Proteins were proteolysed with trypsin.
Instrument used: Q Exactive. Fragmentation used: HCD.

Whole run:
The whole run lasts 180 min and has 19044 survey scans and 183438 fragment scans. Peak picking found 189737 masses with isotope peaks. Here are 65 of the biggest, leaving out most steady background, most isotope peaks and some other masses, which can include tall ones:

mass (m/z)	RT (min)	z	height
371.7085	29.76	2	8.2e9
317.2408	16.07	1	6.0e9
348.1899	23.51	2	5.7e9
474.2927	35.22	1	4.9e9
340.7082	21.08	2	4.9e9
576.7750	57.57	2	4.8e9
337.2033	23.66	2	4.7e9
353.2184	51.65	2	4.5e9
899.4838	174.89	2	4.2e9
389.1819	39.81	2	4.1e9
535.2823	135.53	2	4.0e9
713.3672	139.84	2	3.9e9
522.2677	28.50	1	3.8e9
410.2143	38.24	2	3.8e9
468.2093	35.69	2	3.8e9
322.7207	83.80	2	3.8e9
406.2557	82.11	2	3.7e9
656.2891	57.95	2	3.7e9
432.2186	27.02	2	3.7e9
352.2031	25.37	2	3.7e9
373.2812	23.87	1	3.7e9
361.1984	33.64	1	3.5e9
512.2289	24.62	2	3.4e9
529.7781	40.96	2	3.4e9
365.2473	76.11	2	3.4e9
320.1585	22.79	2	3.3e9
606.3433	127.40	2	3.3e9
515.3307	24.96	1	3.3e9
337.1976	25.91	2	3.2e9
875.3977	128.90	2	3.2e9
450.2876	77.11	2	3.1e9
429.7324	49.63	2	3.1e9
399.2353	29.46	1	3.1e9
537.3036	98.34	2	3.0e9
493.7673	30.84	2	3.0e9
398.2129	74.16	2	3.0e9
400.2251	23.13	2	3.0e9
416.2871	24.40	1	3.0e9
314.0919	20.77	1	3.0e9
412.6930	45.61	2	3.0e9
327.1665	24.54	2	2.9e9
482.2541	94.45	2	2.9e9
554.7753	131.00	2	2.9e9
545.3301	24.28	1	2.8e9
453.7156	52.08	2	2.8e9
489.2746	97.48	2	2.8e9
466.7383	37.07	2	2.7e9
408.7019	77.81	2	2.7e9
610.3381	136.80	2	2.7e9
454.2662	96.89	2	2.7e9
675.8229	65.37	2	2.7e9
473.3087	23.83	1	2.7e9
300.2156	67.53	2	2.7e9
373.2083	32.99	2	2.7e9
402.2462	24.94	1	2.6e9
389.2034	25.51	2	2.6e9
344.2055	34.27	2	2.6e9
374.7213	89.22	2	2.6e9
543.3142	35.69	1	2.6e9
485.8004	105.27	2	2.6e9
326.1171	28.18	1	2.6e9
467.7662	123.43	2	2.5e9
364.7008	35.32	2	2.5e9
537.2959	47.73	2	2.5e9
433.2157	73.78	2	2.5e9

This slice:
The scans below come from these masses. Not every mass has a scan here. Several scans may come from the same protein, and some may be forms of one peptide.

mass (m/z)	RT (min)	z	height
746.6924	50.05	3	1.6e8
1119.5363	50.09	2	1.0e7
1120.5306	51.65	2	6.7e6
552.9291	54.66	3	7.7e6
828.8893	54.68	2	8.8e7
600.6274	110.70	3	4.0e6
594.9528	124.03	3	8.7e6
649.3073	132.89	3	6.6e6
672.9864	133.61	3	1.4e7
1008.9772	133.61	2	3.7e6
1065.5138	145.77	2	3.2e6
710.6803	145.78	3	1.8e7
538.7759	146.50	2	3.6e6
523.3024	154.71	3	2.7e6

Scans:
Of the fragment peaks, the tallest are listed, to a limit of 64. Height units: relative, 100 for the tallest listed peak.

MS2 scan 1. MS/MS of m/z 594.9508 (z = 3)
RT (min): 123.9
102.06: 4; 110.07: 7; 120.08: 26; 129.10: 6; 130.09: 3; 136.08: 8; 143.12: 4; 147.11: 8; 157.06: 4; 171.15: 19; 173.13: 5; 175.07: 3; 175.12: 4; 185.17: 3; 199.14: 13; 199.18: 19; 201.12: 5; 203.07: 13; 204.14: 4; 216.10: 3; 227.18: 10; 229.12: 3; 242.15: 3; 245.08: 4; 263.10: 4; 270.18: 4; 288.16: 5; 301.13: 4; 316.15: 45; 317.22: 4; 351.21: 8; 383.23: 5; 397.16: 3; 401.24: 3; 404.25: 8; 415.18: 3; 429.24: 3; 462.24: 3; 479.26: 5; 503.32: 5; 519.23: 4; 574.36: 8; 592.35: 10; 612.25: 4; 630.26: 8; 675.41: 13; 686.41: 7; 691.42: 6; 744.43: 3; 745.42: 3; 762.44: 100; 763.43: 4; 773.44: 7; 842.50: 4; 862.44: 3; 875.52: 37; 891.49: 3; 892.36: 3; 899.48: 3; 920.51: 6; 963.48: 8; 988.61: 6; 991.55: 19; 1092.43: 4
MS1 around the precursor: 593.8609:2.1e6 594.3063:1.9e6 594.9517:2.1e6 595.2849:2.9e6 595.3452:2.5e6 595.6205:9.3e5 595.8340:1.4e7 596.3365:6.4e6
Best candidate: HYNSQFDEAVLQFGK - secure, 99%
Marked peaks: 102.06 = immonium E, 110.07 = immonium H, 120.08 = immonium F, 129.10 = y1-H2O, 130.09 = y1-NH3, 136.08 = immonium Y, 147.11 = y1, 204.14 = y2, 301.13 = b2, 351.21 = y3, 397.16 = b3-H2O, 415.18 = b3, 462.24 = y4-NH3, 479.26 = y4, 592.35 = y5, 612.25 = b5-H2O, 630.26 = b5, 691.42 = y6, 745.42 = y7-NH3, 762.44 = y7, 891.49 = y8, 892.36 = b7, 1092.43 = b9

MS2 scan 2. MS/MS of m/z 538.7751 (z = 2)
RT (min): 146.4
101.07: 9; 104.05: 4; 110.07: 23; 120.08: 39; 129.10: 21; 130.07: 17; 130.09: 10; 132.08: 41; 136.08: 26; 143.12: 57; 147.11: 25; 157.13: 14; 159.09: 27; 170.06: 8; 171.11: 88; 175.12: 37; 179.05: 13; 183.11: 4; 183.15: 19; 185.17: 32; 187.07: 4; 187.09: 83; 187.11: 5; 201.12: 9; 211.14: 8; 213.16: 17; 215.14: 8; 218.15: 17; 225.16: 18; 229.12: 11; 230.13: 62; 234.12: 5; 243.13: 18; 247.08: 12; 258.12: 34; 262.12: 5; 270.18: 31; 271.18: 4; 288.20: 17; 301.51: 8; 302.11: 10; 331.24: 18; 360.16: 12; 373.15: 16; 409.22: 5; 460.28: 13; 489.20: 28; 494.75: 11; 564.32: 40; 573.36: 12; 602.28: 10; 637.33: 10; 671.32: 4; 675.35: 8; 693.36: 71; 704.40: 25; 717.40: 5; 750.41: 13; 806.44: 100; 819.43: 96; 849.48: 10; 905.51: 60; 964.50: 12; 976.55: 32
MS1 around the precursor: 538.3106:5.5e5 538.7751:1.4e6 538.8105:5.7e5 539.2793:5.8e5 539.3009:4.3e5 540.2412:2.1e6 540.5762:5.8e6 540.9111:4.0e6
Best candidate: AWDMLELAK - secure, 99%
Marked peaks: 104.05 = immonium M, 129.10 = y1-H2O, 130.09 = y1-NH3, 147.11 = y1, 159.09 = immonium W, 201.12 = y2-NH3, 218.15 = y2, 230.13 = a2, 258.12 = b2, 331.24 = y3, 360.16 = DML internal, 373.15 = b3, 460.28 = y4, 489.20 = DMLE internal, 494.75 = y8-NH3++, 573.36 = y5, 704.40 = y6, 819.43 = y7

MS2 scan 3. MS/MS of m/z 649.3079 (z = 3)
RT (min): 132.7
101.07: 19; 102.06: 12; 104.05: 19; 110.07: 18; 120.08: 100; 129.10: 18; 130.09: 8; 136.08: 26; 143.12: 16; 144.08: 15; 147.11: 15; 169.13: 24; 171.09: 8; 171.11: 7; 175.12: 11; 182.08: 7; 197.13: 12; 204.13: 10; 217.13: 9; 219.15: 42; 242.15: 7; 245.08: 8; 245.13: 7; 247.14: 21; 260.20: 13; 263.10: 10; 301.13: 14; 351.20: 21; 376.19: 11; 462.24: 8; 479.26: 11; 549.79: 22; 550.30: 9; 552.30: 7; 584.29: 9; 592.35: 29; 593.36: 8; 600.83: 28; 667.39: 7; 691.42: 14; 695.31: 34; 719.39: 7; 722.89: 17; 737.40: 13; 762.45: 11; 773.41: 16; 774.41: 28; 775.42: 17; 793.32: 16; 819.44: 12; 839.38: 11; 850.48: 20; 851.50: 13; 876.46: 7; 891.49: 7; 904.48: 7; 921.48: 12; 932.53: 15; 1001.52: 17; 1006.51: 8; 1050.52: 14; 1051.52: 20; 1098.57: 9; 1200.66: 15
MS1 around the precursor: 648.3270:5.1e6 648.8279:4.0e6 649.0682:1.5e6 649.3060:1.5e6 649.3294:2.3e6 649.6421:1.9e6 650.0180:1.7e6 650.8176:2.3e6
Compared with scan 1, the neutral mass is about 163.07 Da heavier. Recurring here: scan 1's y1, y2, y3, y4, y5, y6, y7 and y8. Shifted by that mass: scan 1's b5 to 793.32 (b6 here).
Best candidate: YHYNSQFDEAVLQFGK - secure, 99%
Marked peaks: 101.07 = immonium Q, 102.06 = immonium E, 110.07 = immonium H, 120.08 = immonium F, 129.10 = y1-H2O, 130.09 = y1-NH3, 136.08 = immonium Y, 147.11 = y1, 204.13 = y2, 301.13 = b2, 351.20 = y3, 462.24 = y4-NH3, 479.26 = y4, 592.35 = y5, 691.42 = y6, 762.45 = y7, 793.32 = b6, 891.49 = y8, 1006.51 = y9

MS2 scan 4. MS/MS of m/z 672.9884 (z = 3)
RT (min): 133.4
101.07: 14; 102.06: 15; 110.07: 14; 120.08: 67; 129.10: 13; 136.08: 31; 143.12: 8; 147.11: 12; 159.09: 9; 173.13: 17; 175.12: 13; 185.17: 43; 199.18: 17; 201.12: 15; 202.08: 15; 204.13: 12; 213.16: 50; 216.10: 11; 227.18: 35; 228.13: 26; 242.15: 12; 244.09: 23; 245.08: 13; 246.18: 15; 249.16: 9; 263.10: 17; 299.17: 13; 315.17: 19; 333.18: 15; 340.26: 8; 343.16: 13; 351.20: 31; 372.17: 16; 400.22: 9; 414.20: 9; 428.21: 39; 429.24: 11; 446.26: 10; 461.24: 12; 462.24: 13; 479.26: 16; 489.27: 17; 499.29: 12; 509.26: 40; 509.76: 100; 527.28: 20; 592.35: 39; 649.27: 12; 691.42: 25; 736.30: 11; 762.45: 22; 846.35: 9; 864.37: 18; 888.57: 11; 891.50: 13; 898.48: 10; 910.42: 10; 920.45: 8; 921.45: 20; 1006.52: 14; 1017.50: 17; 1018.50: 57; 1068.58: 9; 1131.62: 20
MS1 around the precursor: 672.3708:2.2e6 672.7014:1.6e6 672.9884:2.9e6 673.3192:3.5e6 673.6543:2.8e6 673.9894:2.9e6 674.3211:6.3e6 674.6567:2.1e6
Compared with scan 3, this peptide measures about 71.04 Da heavier. Recurring here: scan 3's y2, y3, y4, y5, y6, y7, y8 and y9. Moved by the same mass: that scan's b2 to 372.17 (b3 here), b6 to 864.37 (b7 here).
Best candidate: AYHYNSQFDEAVLQFGK - secure, 99%
Marked peaks: 101.07 = immonium Q, 102.06 = immonium E, 110.07 = immonium H, 120.08 = immonium F, 129.10 = y1-H2O, 136.08 = immonium Y, 147.11 = y1, 204.13 = y2, 351.20 = y3, 372.17 = b3, 462.24 = y4-NH3, 479.26 = y4, 592.35 = y5, 649.27 = b5, 691.42 = y6, 736.30 = b6, 762.45 = y7, 846.35 = b7-H2O, 864.37 = b7, 891.50 = y8, 1006.52 = y9

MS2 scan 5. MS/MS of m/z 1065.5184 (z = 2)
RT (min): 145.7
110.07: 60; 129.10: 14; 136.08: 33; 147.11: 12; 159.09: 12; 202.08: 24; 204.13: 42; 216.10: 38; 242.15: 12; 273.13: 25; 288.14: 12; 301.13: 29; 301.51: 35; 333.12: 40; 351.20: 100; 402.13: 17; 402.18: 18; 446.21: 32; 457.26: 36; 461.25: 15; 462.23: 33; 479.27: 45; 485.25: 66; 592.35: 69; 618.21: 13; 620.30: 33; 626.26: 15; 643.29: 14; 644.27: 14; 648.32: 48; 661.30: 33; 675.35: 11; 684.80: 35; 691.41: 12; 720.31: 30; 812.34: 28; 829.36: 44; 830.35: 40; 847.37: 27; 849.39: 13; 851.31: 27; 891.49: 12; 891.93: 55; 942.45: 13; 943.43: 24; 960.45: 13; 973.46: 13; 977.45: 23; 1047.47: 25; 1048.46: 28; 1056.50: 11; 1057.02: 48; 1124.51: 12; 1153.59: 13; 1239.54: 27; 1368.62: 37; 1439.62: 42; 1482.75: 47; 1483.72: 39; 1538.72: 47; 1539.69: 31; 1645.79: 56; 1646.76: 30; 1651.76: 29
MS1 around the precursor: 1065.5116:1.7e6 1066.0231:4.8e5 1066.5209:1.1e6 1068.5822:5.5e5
Against scan 4, this peptide measures about 113.08 Da heavier. Shared peaks include that scan's y1, y2, y3, y4, y5, y6 and y8. Moved by the same mass: scan 4's b3 to 485.25 (b4 here), b6 to 849.39 (b7 here), b7 to 977.45 (b8 here).
Best candidate: LAYHYNSQFDEAVLQFGK - secure, 99%
Marked peaks: 110.07 = immonium H, 129.10 = y1-H2O, 136.08 = immonium Y, 147.11 = y1, 202.08 = NS internal, 204.13 = y2, 216.10 = SQ internal, 242.15 = LQ internal, 273.13 = YH-CO internal, 301.13 = YH internal, 351.20 = y3, 457.26 = a4, 461.25 = y4-H2O, 462.23 = y4-NH3, 479.27 = y4, 485.25 = b4, 592.35 = y5, 648.32 = b5, 684.80 = b11++, 691.41 = y6, 720.31 = b12++, 849.39 = b7, 891.49 = y8, 891.93 = y15++, 973.46 = y16++, 977.45 = b8, 1056.50 = prec-H2O++, 1057.02 = prec-NH3++, 1124.51 = b9, 1153.59 = y10, 1239.54 = b10, 1439.62 = b12, 1538.72 = b13, 1645.79 = y14, 1651.76 = b14

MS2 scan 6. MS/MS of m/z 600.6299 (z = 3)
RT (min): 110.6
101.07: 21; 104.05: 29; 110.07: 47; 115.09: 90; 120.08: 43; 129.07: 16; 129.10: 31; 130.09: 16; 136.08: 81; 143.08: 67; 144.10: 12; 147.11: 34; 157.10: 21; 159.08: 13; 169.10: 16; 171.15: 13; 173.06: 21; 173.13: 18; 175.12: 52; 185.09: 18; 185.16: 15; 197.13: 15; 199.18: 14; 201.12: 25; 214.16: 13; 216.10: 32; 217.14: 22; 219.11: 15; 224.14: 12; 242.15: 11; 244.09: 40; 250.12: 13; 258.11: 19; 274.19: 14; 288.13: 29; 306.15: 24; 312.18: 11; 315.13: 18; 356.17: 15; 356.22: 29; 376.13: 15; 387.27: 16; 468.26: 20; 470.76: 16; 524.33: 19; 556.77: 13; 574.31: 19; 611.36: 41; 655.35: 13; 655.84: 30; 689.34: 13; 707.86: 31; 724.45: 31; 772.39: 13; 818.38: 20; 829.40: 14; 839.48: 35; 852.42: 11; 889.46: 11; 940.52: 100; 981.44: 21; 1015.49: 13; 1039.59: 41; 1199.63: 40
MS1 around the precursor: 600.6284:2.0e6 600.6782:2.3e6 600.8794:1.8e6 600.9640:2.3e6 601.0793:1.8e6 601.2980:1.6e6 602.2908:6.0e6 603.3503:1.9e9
Best candidate: AADGASQC(+57.02)VTDISHLVR - secure, 99%
Marked peaks: 101.07 = immonium Q, 110.07 = immonium H, 115.09 = a2, 129.07 = GA internal, 143.08 = b2, 159.08 = AS internal, 173.06 = DG internal, 173.13 = VT-CO internal, 175.12 = y1, 201.12 = VT internal, 216.10 = SQ internal, 244.09 = ADG internal, 258.11 = b3, 274.19 = y2, 315.13 = b4, 376.13 = SQC(+57.02) internal, 387.27 = y3, 470.76 = y8++, 524.33 = y4, 611.36 = y5, 655.35 = y11-H2O++, 655.84 = y11-NH3++, 707.86 = y12++, 724.45 = y6, 829.40 = y15++, 839.48 = y7, 940.52 = y8, 1039.59 = y9, 1199.63 = y10

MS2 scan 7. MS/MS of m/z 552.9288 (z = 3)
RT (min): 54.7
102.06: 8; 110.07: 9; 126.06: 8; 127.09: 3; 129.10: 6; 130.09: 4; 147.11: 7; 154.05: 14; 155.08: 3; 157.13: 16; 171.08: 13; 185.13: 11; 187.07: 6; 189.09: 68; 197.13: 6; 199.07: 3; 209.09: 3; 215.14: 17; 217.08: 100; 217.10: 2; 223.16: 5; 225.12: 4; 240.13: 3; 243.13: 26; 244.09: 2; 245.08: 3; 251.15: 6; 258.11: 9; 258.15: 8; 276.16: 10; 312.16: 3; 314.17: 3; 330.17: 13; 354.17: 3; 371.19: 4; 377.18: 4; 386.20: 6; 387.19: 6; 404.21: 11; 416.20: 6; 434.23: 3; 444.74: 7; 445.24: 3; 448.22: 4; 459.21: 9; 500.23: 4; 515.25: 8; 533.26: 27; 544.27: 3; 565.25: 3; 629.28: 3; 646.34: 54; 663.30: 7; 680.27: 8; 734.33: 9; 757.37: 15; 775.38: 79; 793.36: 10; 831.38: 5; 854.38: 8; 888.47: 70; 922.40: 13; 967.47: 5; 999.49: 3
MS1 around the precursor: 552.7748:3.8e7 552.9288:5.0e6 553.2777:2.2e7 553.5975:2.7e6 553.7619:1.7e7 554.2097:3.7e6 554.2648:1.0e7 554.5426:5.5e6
Best candidate: EPVSAVGEGPANDTGEK - probable, 90%
Marked peaks: 102.06 = a1, 129.10 = y1-H2O, 130.09 = y1-NH3, 147.11 = y1, 209.09 = b2-H2O, 258.15 = y2-H2O, 276.16 = y2, 416.20 = y8++, 434.23 = y4, 663.30 = y6, 734.33 = y7, 831.38 = y8

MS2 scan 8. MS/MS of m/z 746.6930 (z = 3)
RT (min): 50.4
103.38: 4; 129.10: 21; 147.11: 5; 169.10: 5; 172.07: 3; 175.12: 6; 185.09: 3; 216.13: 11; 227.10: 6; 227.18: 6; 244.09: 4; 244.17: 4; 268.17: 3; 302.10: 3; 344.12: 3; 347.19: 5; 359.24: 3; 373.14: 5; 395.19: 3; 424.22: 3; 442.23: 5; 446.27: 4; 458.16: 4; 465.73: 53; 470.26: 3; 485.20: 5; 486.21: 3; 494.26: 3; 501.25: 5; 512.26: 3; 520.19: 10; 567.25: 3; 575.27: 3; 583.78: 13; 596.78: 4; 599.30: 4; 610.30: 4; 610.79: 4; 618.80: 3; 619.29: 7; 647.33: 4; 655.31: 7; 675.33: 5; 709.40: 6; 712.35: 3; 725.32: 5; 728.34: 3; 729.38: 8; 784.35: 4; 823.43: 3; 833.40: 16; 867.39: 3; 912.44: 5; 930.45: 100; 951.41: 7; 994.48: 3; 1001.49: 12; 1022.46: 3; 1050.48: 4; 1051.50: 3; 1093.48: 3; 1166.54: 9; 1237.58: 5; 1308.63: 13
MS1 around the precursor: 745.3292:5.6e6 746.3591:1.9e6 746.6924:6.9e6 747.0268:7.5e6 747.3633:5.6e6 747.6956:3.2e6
Best candidate: SKPEPAVNGGGGDAAPSGNEVAEK - secure, 99%
Marked peaks: 129.10 = y1-H2O, 147.11 = y1, 169.10 = PA internal, 172.07 = NG internal, 185.09 = PS internal, 216.13 = b2, 227.10 = PE internal, 244.09 = NE internal, 268.17 = PAV internal, 347.19 = y3, 395.19 = PEPA internal, 424.22 = b4-H2O, 442.23 = b4, 446.27 = y4, 465.73 = y9++, 485.20 = PSGNE internal, 494.26 = PEPAV internal, 501.25 = y10++, 575.27 = b13-NH3++, 583.78 = b13++, 610.30 = b14-H2O++, 610.79 = b14-NH3++, 619.29 = b14++, 709.40 = b7, 823.43 = b8, 833.40 = y8, 912.44 = y9-H2O, 930.45 = y9, 1001.49 = y10, 1166.54 = b13, 1237.58 = b14, 1308.63 = b15

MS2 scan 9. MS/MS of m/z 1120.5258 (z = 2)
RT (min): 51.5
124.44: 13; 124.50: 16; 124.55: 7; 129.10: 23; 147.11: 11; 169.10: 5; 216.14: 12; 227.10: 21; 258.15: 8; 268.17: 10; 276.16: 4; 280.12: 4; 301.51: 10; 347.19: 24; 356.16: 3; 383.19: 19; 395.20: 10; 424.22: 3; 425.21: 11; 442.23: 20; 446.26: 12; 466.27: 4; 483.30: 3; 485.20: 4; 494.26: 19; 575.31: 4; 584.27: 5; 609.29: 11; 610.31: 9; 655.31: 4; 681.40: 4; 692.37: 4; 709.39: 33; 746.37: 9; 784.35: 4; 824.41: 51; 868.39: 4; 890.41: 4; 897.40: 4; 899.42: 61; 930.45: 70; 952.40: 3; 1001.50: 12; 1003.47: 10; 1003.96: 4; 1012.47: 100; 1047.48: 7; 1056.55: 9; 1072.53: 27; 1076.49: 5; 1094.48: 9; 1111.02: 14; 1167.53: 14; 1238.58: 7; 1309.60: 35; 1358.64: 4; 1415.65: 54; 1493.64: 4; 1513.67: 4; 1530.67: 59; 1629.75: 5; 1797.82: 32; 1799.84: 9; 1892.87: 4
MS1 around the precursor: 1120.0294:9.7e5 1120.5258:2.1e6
Best candidate: SKPEPAVN(+0.98)GGGGDAAPSGNEVAEK selected as M+1 - probable, 90%
Marked peaks: 129.10 = y1-H2O, 147.11 = y1, 169.10 = PA internal, 216.14 = b2, 227.10 = PE internal, 258.15 = y2-H2O, 268.17 = PAV internal, 276.16 = y2, 347.19 = y3, 356.16 = PSGN internal, 383.19 = PAVN(+0.98) internal, 395.20 = PEPA internal, 424.22 = b4-H2O, 425.21 = b4-NH3, 442.23 = b4, 446.26 = y4, 485.20 = PSGNE internal, 494.26 = PEPAV internal, 575.31 = y5, 584.27 = b13++, 609.29 = PEPAVN(+0.98) internal, 610.31 = b6, 655.31 = b15++, 681.40 = a7, 692.37 = b7-NH3, 709.39 = b7, 746.37 = y7, 824.41 = b8, 890.41 = y20-H2O++, 897.40 = b20++, 899.42 = y20++, 930.45 = y9, 1001.50 = y10, 1003.47 = y22-H2O++, 1003.96 = y22-NH3++, 1012.47 = y22++, 1072.53 = y11, 1111.02 = prec-H2O++, 1167.53 = b13, 1238.58 = b14, 1309.60 = b15, 1358.64 = y15, 1415.65 = y16, 1530.67 = y17, 1629.75 = y18, 1797.82 = y20, 1892.87 = b21

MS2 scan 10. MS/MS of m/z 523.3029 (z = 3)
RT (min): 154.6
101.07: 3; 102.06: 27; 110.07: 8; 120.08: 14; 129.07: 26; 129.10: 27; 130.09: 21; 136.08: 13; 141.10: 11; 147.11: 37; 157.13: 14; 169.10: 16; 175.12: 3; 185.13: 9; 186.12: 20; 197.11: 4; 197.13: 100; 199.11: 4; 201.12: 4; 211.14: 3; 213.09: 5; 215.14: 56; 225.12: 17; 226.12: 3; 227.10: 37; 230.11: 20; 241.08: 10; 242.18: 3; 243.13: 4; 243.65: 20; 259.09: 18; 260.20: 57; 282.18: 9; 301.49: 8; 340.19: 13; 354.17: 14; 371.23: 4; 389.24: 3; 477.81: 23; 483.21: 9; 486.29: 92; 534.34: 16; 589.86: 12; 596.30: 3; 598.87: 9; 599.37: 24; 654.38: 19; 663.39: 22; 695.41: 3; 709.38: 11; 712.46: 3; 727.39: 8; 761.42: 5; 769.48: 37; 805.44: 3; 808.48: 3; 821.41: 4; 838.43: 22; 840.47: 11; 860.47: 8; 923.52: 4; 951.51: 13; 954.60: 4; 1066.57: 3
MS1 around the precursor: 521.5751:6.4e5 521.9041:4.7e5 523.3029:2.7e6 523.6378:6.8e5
Best candidate: EIEELK(+57.02)GLLPEIK - probable, 90%
Marked peaks: 102.06 = a1, 129.10 = y1-H2O, 130.09 = y1-NH3, 147.11 = y1, 199.11 = PE-CO internal, 211.14 = LP internal, 215.14 = a2, 225.12 = b2-H2O, 227.10 = PE internal, 241.08 = EE-H2O internal, 242.18 = y2-H2O, 243.13 = b2, 243.65 = y4++, 259.09 = EE internal, 260.20 = y2, 340.19 = LPE internal, 354.17 = b3-H2O, 371.23 = y3-H2O, 389.24 = y3, 477.81 = y8++, 483.21 = b4-H2O, 486.29 = y4, 534.34 = y9++, 589.86 = y10-H2O++, 596.30 = b5-H2O, 598.87 = y10++, 599.37 = y5, 654.38 = y11-H2O++, 663.39 = y11++, 712.46 = y6, 769.48 = y7, 838.43 = b7-H2O, 951.51 = b8-H2O, 954.60 = y8

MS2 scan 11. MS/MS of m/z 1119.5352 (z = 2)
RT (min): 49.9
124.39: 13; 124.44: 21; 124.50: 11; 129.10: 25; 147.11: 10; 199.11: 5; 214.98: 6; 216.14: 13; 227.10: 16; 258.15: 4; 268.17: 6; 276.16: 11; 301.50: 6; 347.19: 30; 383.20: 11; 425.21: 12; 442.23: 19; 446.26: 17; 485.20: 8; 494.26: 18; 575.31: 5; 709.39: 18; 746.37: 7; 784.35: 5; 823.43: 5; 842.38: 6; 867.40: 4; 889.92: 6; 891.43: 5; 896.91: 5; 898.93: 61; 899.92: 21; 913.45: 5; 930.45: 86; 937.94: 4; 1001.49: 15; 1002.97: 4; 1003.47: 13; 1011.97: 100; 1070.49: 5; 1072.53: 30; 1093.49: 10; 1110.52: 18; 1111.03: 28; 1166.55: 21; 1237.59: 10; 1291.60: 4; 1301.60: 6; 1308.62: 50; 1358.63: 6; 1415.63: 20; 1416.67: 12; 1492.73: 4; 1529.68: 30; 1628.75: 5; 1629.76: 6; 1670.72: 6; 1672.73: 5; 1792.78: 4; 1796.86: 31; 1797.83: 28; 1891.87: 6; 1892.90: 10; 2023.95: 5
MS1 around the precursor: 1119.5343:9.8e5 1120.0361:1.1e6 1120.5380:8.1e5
Same neutral mass as scan 8, at another charge and at about the same time. Shared peaks include that scan's b13, b14, b15, y1, y3, y4, y9 and y10.
Best candidate: SKPEPAVNGGGGDAAPSGNEVAEK - secure, 99%
Marked peaks: 129.10 = y1-H2O, 147.11 = y1, 199.11 = b2-NH3, 216.14 = b2, 227.10 = PE internal, 258.15 = y2-H2O, 268.17 = PAV internal, 276.16 = y2, 347.19 = y3, 425.21 = b4-NH3, 442.23 = b4, 446.26 = y4, 494.26 = PEPAV internal, 575.31 = y5, 709.39 = b7, 746.37 = y7, 823.43 = b8, 889.92 = y20-H2O++, 896.91 = b20++, 898.93 = y20++, 930.45 = y9, 937.94 = b21-NH3++, 1001.49 = y10, 1002.97 = y22-H2O++, 1003.47 = y22-NH3++, 1011.97 = y22++, 1072.53 = y11, 1110.52 = prec-H2O++, 1111.03 = prec-NH3++, 1166.55 = b13, 1237.59 = b14, 1291.60 = b15-NH3, 1301.60 = y14, 1308.62 = b15, 1358.63 = y15, 1415.63 = y16, 1492.73 = b17, 1529.68 = y17, 1628.75 = y18, 1629.76 = y18 isotope, 1792.78 = b20, 1796.86 = y20, 1891.87 = b21

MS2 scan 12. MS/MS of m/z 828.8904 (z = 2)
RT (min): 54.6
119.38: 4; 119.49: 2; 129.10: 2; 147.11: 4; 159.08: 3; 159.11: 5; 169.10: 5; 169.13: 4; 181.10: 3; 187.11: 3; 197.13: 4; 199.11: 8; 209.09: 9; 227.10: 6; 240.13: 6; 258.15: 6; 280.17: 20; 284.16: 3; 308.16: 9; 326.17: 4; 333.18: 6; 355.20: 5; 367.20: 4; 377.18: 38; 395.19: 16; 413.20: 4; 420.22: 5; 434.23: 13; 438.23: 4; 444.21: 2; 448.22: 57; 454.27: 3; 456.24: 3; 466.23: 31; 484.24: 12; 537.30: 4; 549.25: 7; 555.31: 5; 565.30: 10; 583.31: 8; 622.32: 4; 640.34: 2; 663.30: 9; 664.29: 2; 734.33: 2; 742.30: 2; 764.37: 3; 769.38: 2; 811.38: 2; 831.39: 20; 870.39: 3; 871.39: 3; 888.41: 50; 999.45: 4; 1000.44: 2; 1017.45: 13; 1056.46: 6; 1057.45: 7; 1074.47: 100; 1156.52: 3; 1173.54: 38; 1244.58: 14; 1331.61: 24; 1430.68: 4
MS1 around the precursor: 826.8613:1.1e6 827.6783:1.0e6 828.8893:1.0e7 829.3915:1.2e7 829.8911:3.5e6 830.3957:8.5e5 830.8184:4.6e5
Same neutral mass as scan 7, at another charge and at about the same time. Shared peaks include that scan's y1, y4, y6, y7 and y8.
Best candidate: EPVSAVGEGPANDTGEK - secure, 99%
Marked peaks: 129.10 = y1-H2O, 147.11 = y1, 159.08 = SA internal, 159.11 = VS-CO internal, 169.10 = PA internal, 169.13 = PV-CO internal, 187.11 = VS internal, 197.13 = PV internal, 199.11 = a2, 209.09 = b2-H2O, 227.10 = b2, 258.15 = y2-H2O, 284.16 = PVS internal, 308.16 = b3-H2O, 326.17 = b3, 333.18 = y3, 355.20 = PVSA internal, 395.19 = b4-H2O, 413.20 = b4, 434.23 = y4, 454.27 = PVSAV internal, 456.24 = a5, 466.23 = b5-H2O, 484.24 = b5, 549.25 = y5, 555.31 = a6, 565.30 = b6-H2O, 583.31 = b6, 622.32 = b7-H2O, 663.30 = y6, 734.33 = y7, 764.37 = y16++, 831.39 = y8, 870.39 = y9-H2O, 871.39 = y9-NH3, 888.41 = y9, 999.45 = y10-H2O, 1017.45 = y10, 1056.46 = y11-H2O, 1057.45 = y11-NH3, 1074.47 = y11, 1156.52 = y12-NH3, 1173.54 = y12, 1244.58 = y13, 1331.61 = y14, 1430.68 = y15

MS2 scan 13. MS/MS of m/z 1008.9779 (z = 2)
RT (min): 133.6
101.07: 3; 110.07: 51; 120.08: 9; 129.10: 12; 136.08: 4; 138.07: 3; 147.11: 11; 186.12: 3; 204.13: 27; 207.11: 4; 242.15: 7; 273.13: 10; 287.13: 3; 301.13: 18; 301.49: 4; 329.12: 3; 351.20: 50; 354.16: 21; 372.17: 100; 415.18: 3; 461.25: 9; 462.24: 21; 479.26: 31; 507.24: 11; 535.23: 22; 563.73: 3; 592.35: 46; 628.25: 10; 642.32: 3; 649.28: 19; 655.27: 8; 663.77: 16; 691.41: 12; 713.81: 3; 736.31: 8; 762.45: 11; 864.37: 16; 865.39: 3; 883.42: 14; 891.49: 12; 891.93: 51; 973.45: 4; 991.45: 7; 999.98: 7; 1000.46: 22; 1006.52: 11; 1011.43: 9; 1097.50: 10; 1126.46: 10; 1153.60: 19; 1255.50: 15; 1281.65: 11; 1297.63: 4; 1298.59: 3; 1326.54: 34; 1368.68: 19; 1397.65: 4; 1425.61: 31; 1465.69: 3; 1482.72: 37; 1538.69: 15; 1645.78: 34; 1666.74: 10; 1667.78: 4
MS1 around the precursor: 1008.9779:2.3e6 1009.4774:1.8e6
Same neutral mass as scan 4, in a different charge state and at about the same time. Recurring here: scan 4's y2, y3, y4, y5, y6, y7, y8 and y9.
Best candidate: AYHYNSQFDEAVLQFGK - secure, 99%
Marked peaks: 101.07 = immonium Q, 110.07 = immonium H, 120.08 = immonium F, 129.10 = y1-H2O, 136.08 = immonium Y, 147.11 = y1, 186.12 = y2-H2O, 204.13 = y2, 207.11 = a2, 242.15 = LQ internal, 273.13 = YH-CO internal, 301.13 = YH internal, 351.20 = y3, 354.16 = b3-H2O, 372.17 = b3, 415.18 = HYN internal, 461.25 = y4-H2O, 462.24 = y4-NH3, 479.26 = y4, 507.24 = a4, 535.23 = b4, 563.73 = b9++, 592.35 = y5, 628.25 = b10++, 649.28 = b5, 655.27 = b11-NH3++, 663.77 = b11++, 691.41 = y6, 736.31 = b6, 762.45 = y7, 864.37 = b7, 883.42 = y15-NH3++, 891.49 = y8, 891.93 = y15++, 973.45 = y16++, 999.98 = prec-H2O++, 1000.46 = prec-NH3++, 1006.52 = y9, 1011.43 = b8, 1126.46 = b9, 1153.60 = y10, 1255.50 = b10, 1281.65 = y11, 1326.54 = b11, 1368.68 = y12, 1425.61 = b12, 1465.69 = y13-NH3, 1482.72 = y13, 1538.69 = b13, 1645.78 = y14, 1666.74 = b14

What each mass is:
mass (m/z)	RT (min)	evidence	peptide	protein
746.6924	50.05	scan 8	SKPEPAVNGGGGDAAPSGNEVAEK	NASP
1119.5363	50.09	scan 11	SKPEPAVNGGGGDAAPSGNEVAEK	NASP
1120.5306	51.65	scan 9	SKPEPAVN(+0.98)GGGGDAAPSGNEVAEK selected as M+1	NASP
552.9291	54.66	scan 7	EPVSAVGEGPANDTGEK	NASP
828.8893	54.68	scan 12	EPVSAVGEGPANDTGEK	NASP
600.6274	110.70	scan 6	AADGASQC(+57.02)VTDISHLVR	NASP
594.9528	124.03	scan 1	HYNSQFDEAVLQFGK	NASP
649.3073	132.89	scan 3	YHYNSQFDEAVLQFGK	NASP
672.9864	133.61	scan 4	AYHYNSQFDEAVLQFGK	NASP
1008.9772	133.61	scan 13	AYHYNSQFDEAVLQFGK	NASP
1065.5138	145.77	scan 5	LAYHYNSQFDEAVLQFGK	NASP
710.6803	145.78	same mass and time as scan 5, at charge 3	LAYHYNSQFDEAVLQFGK	NASP
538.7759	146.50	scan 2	AWDMLELAK	NASP
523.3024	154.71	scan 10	EIEELK(+57.02)GLLPEIK	NASP

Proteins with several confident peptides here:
- Scans 1, 2, 3, 4, 5, 6, 7, 8, 9, 10, 11, 12 and 13: 9 peptides of Nuclear autoantigenic sperm protein (NASP, A0A8V1A5R8). These scans cover residues 367-383, 462-470, 536-553, 582-594, 642-658 and 677-700 of its 721 residues.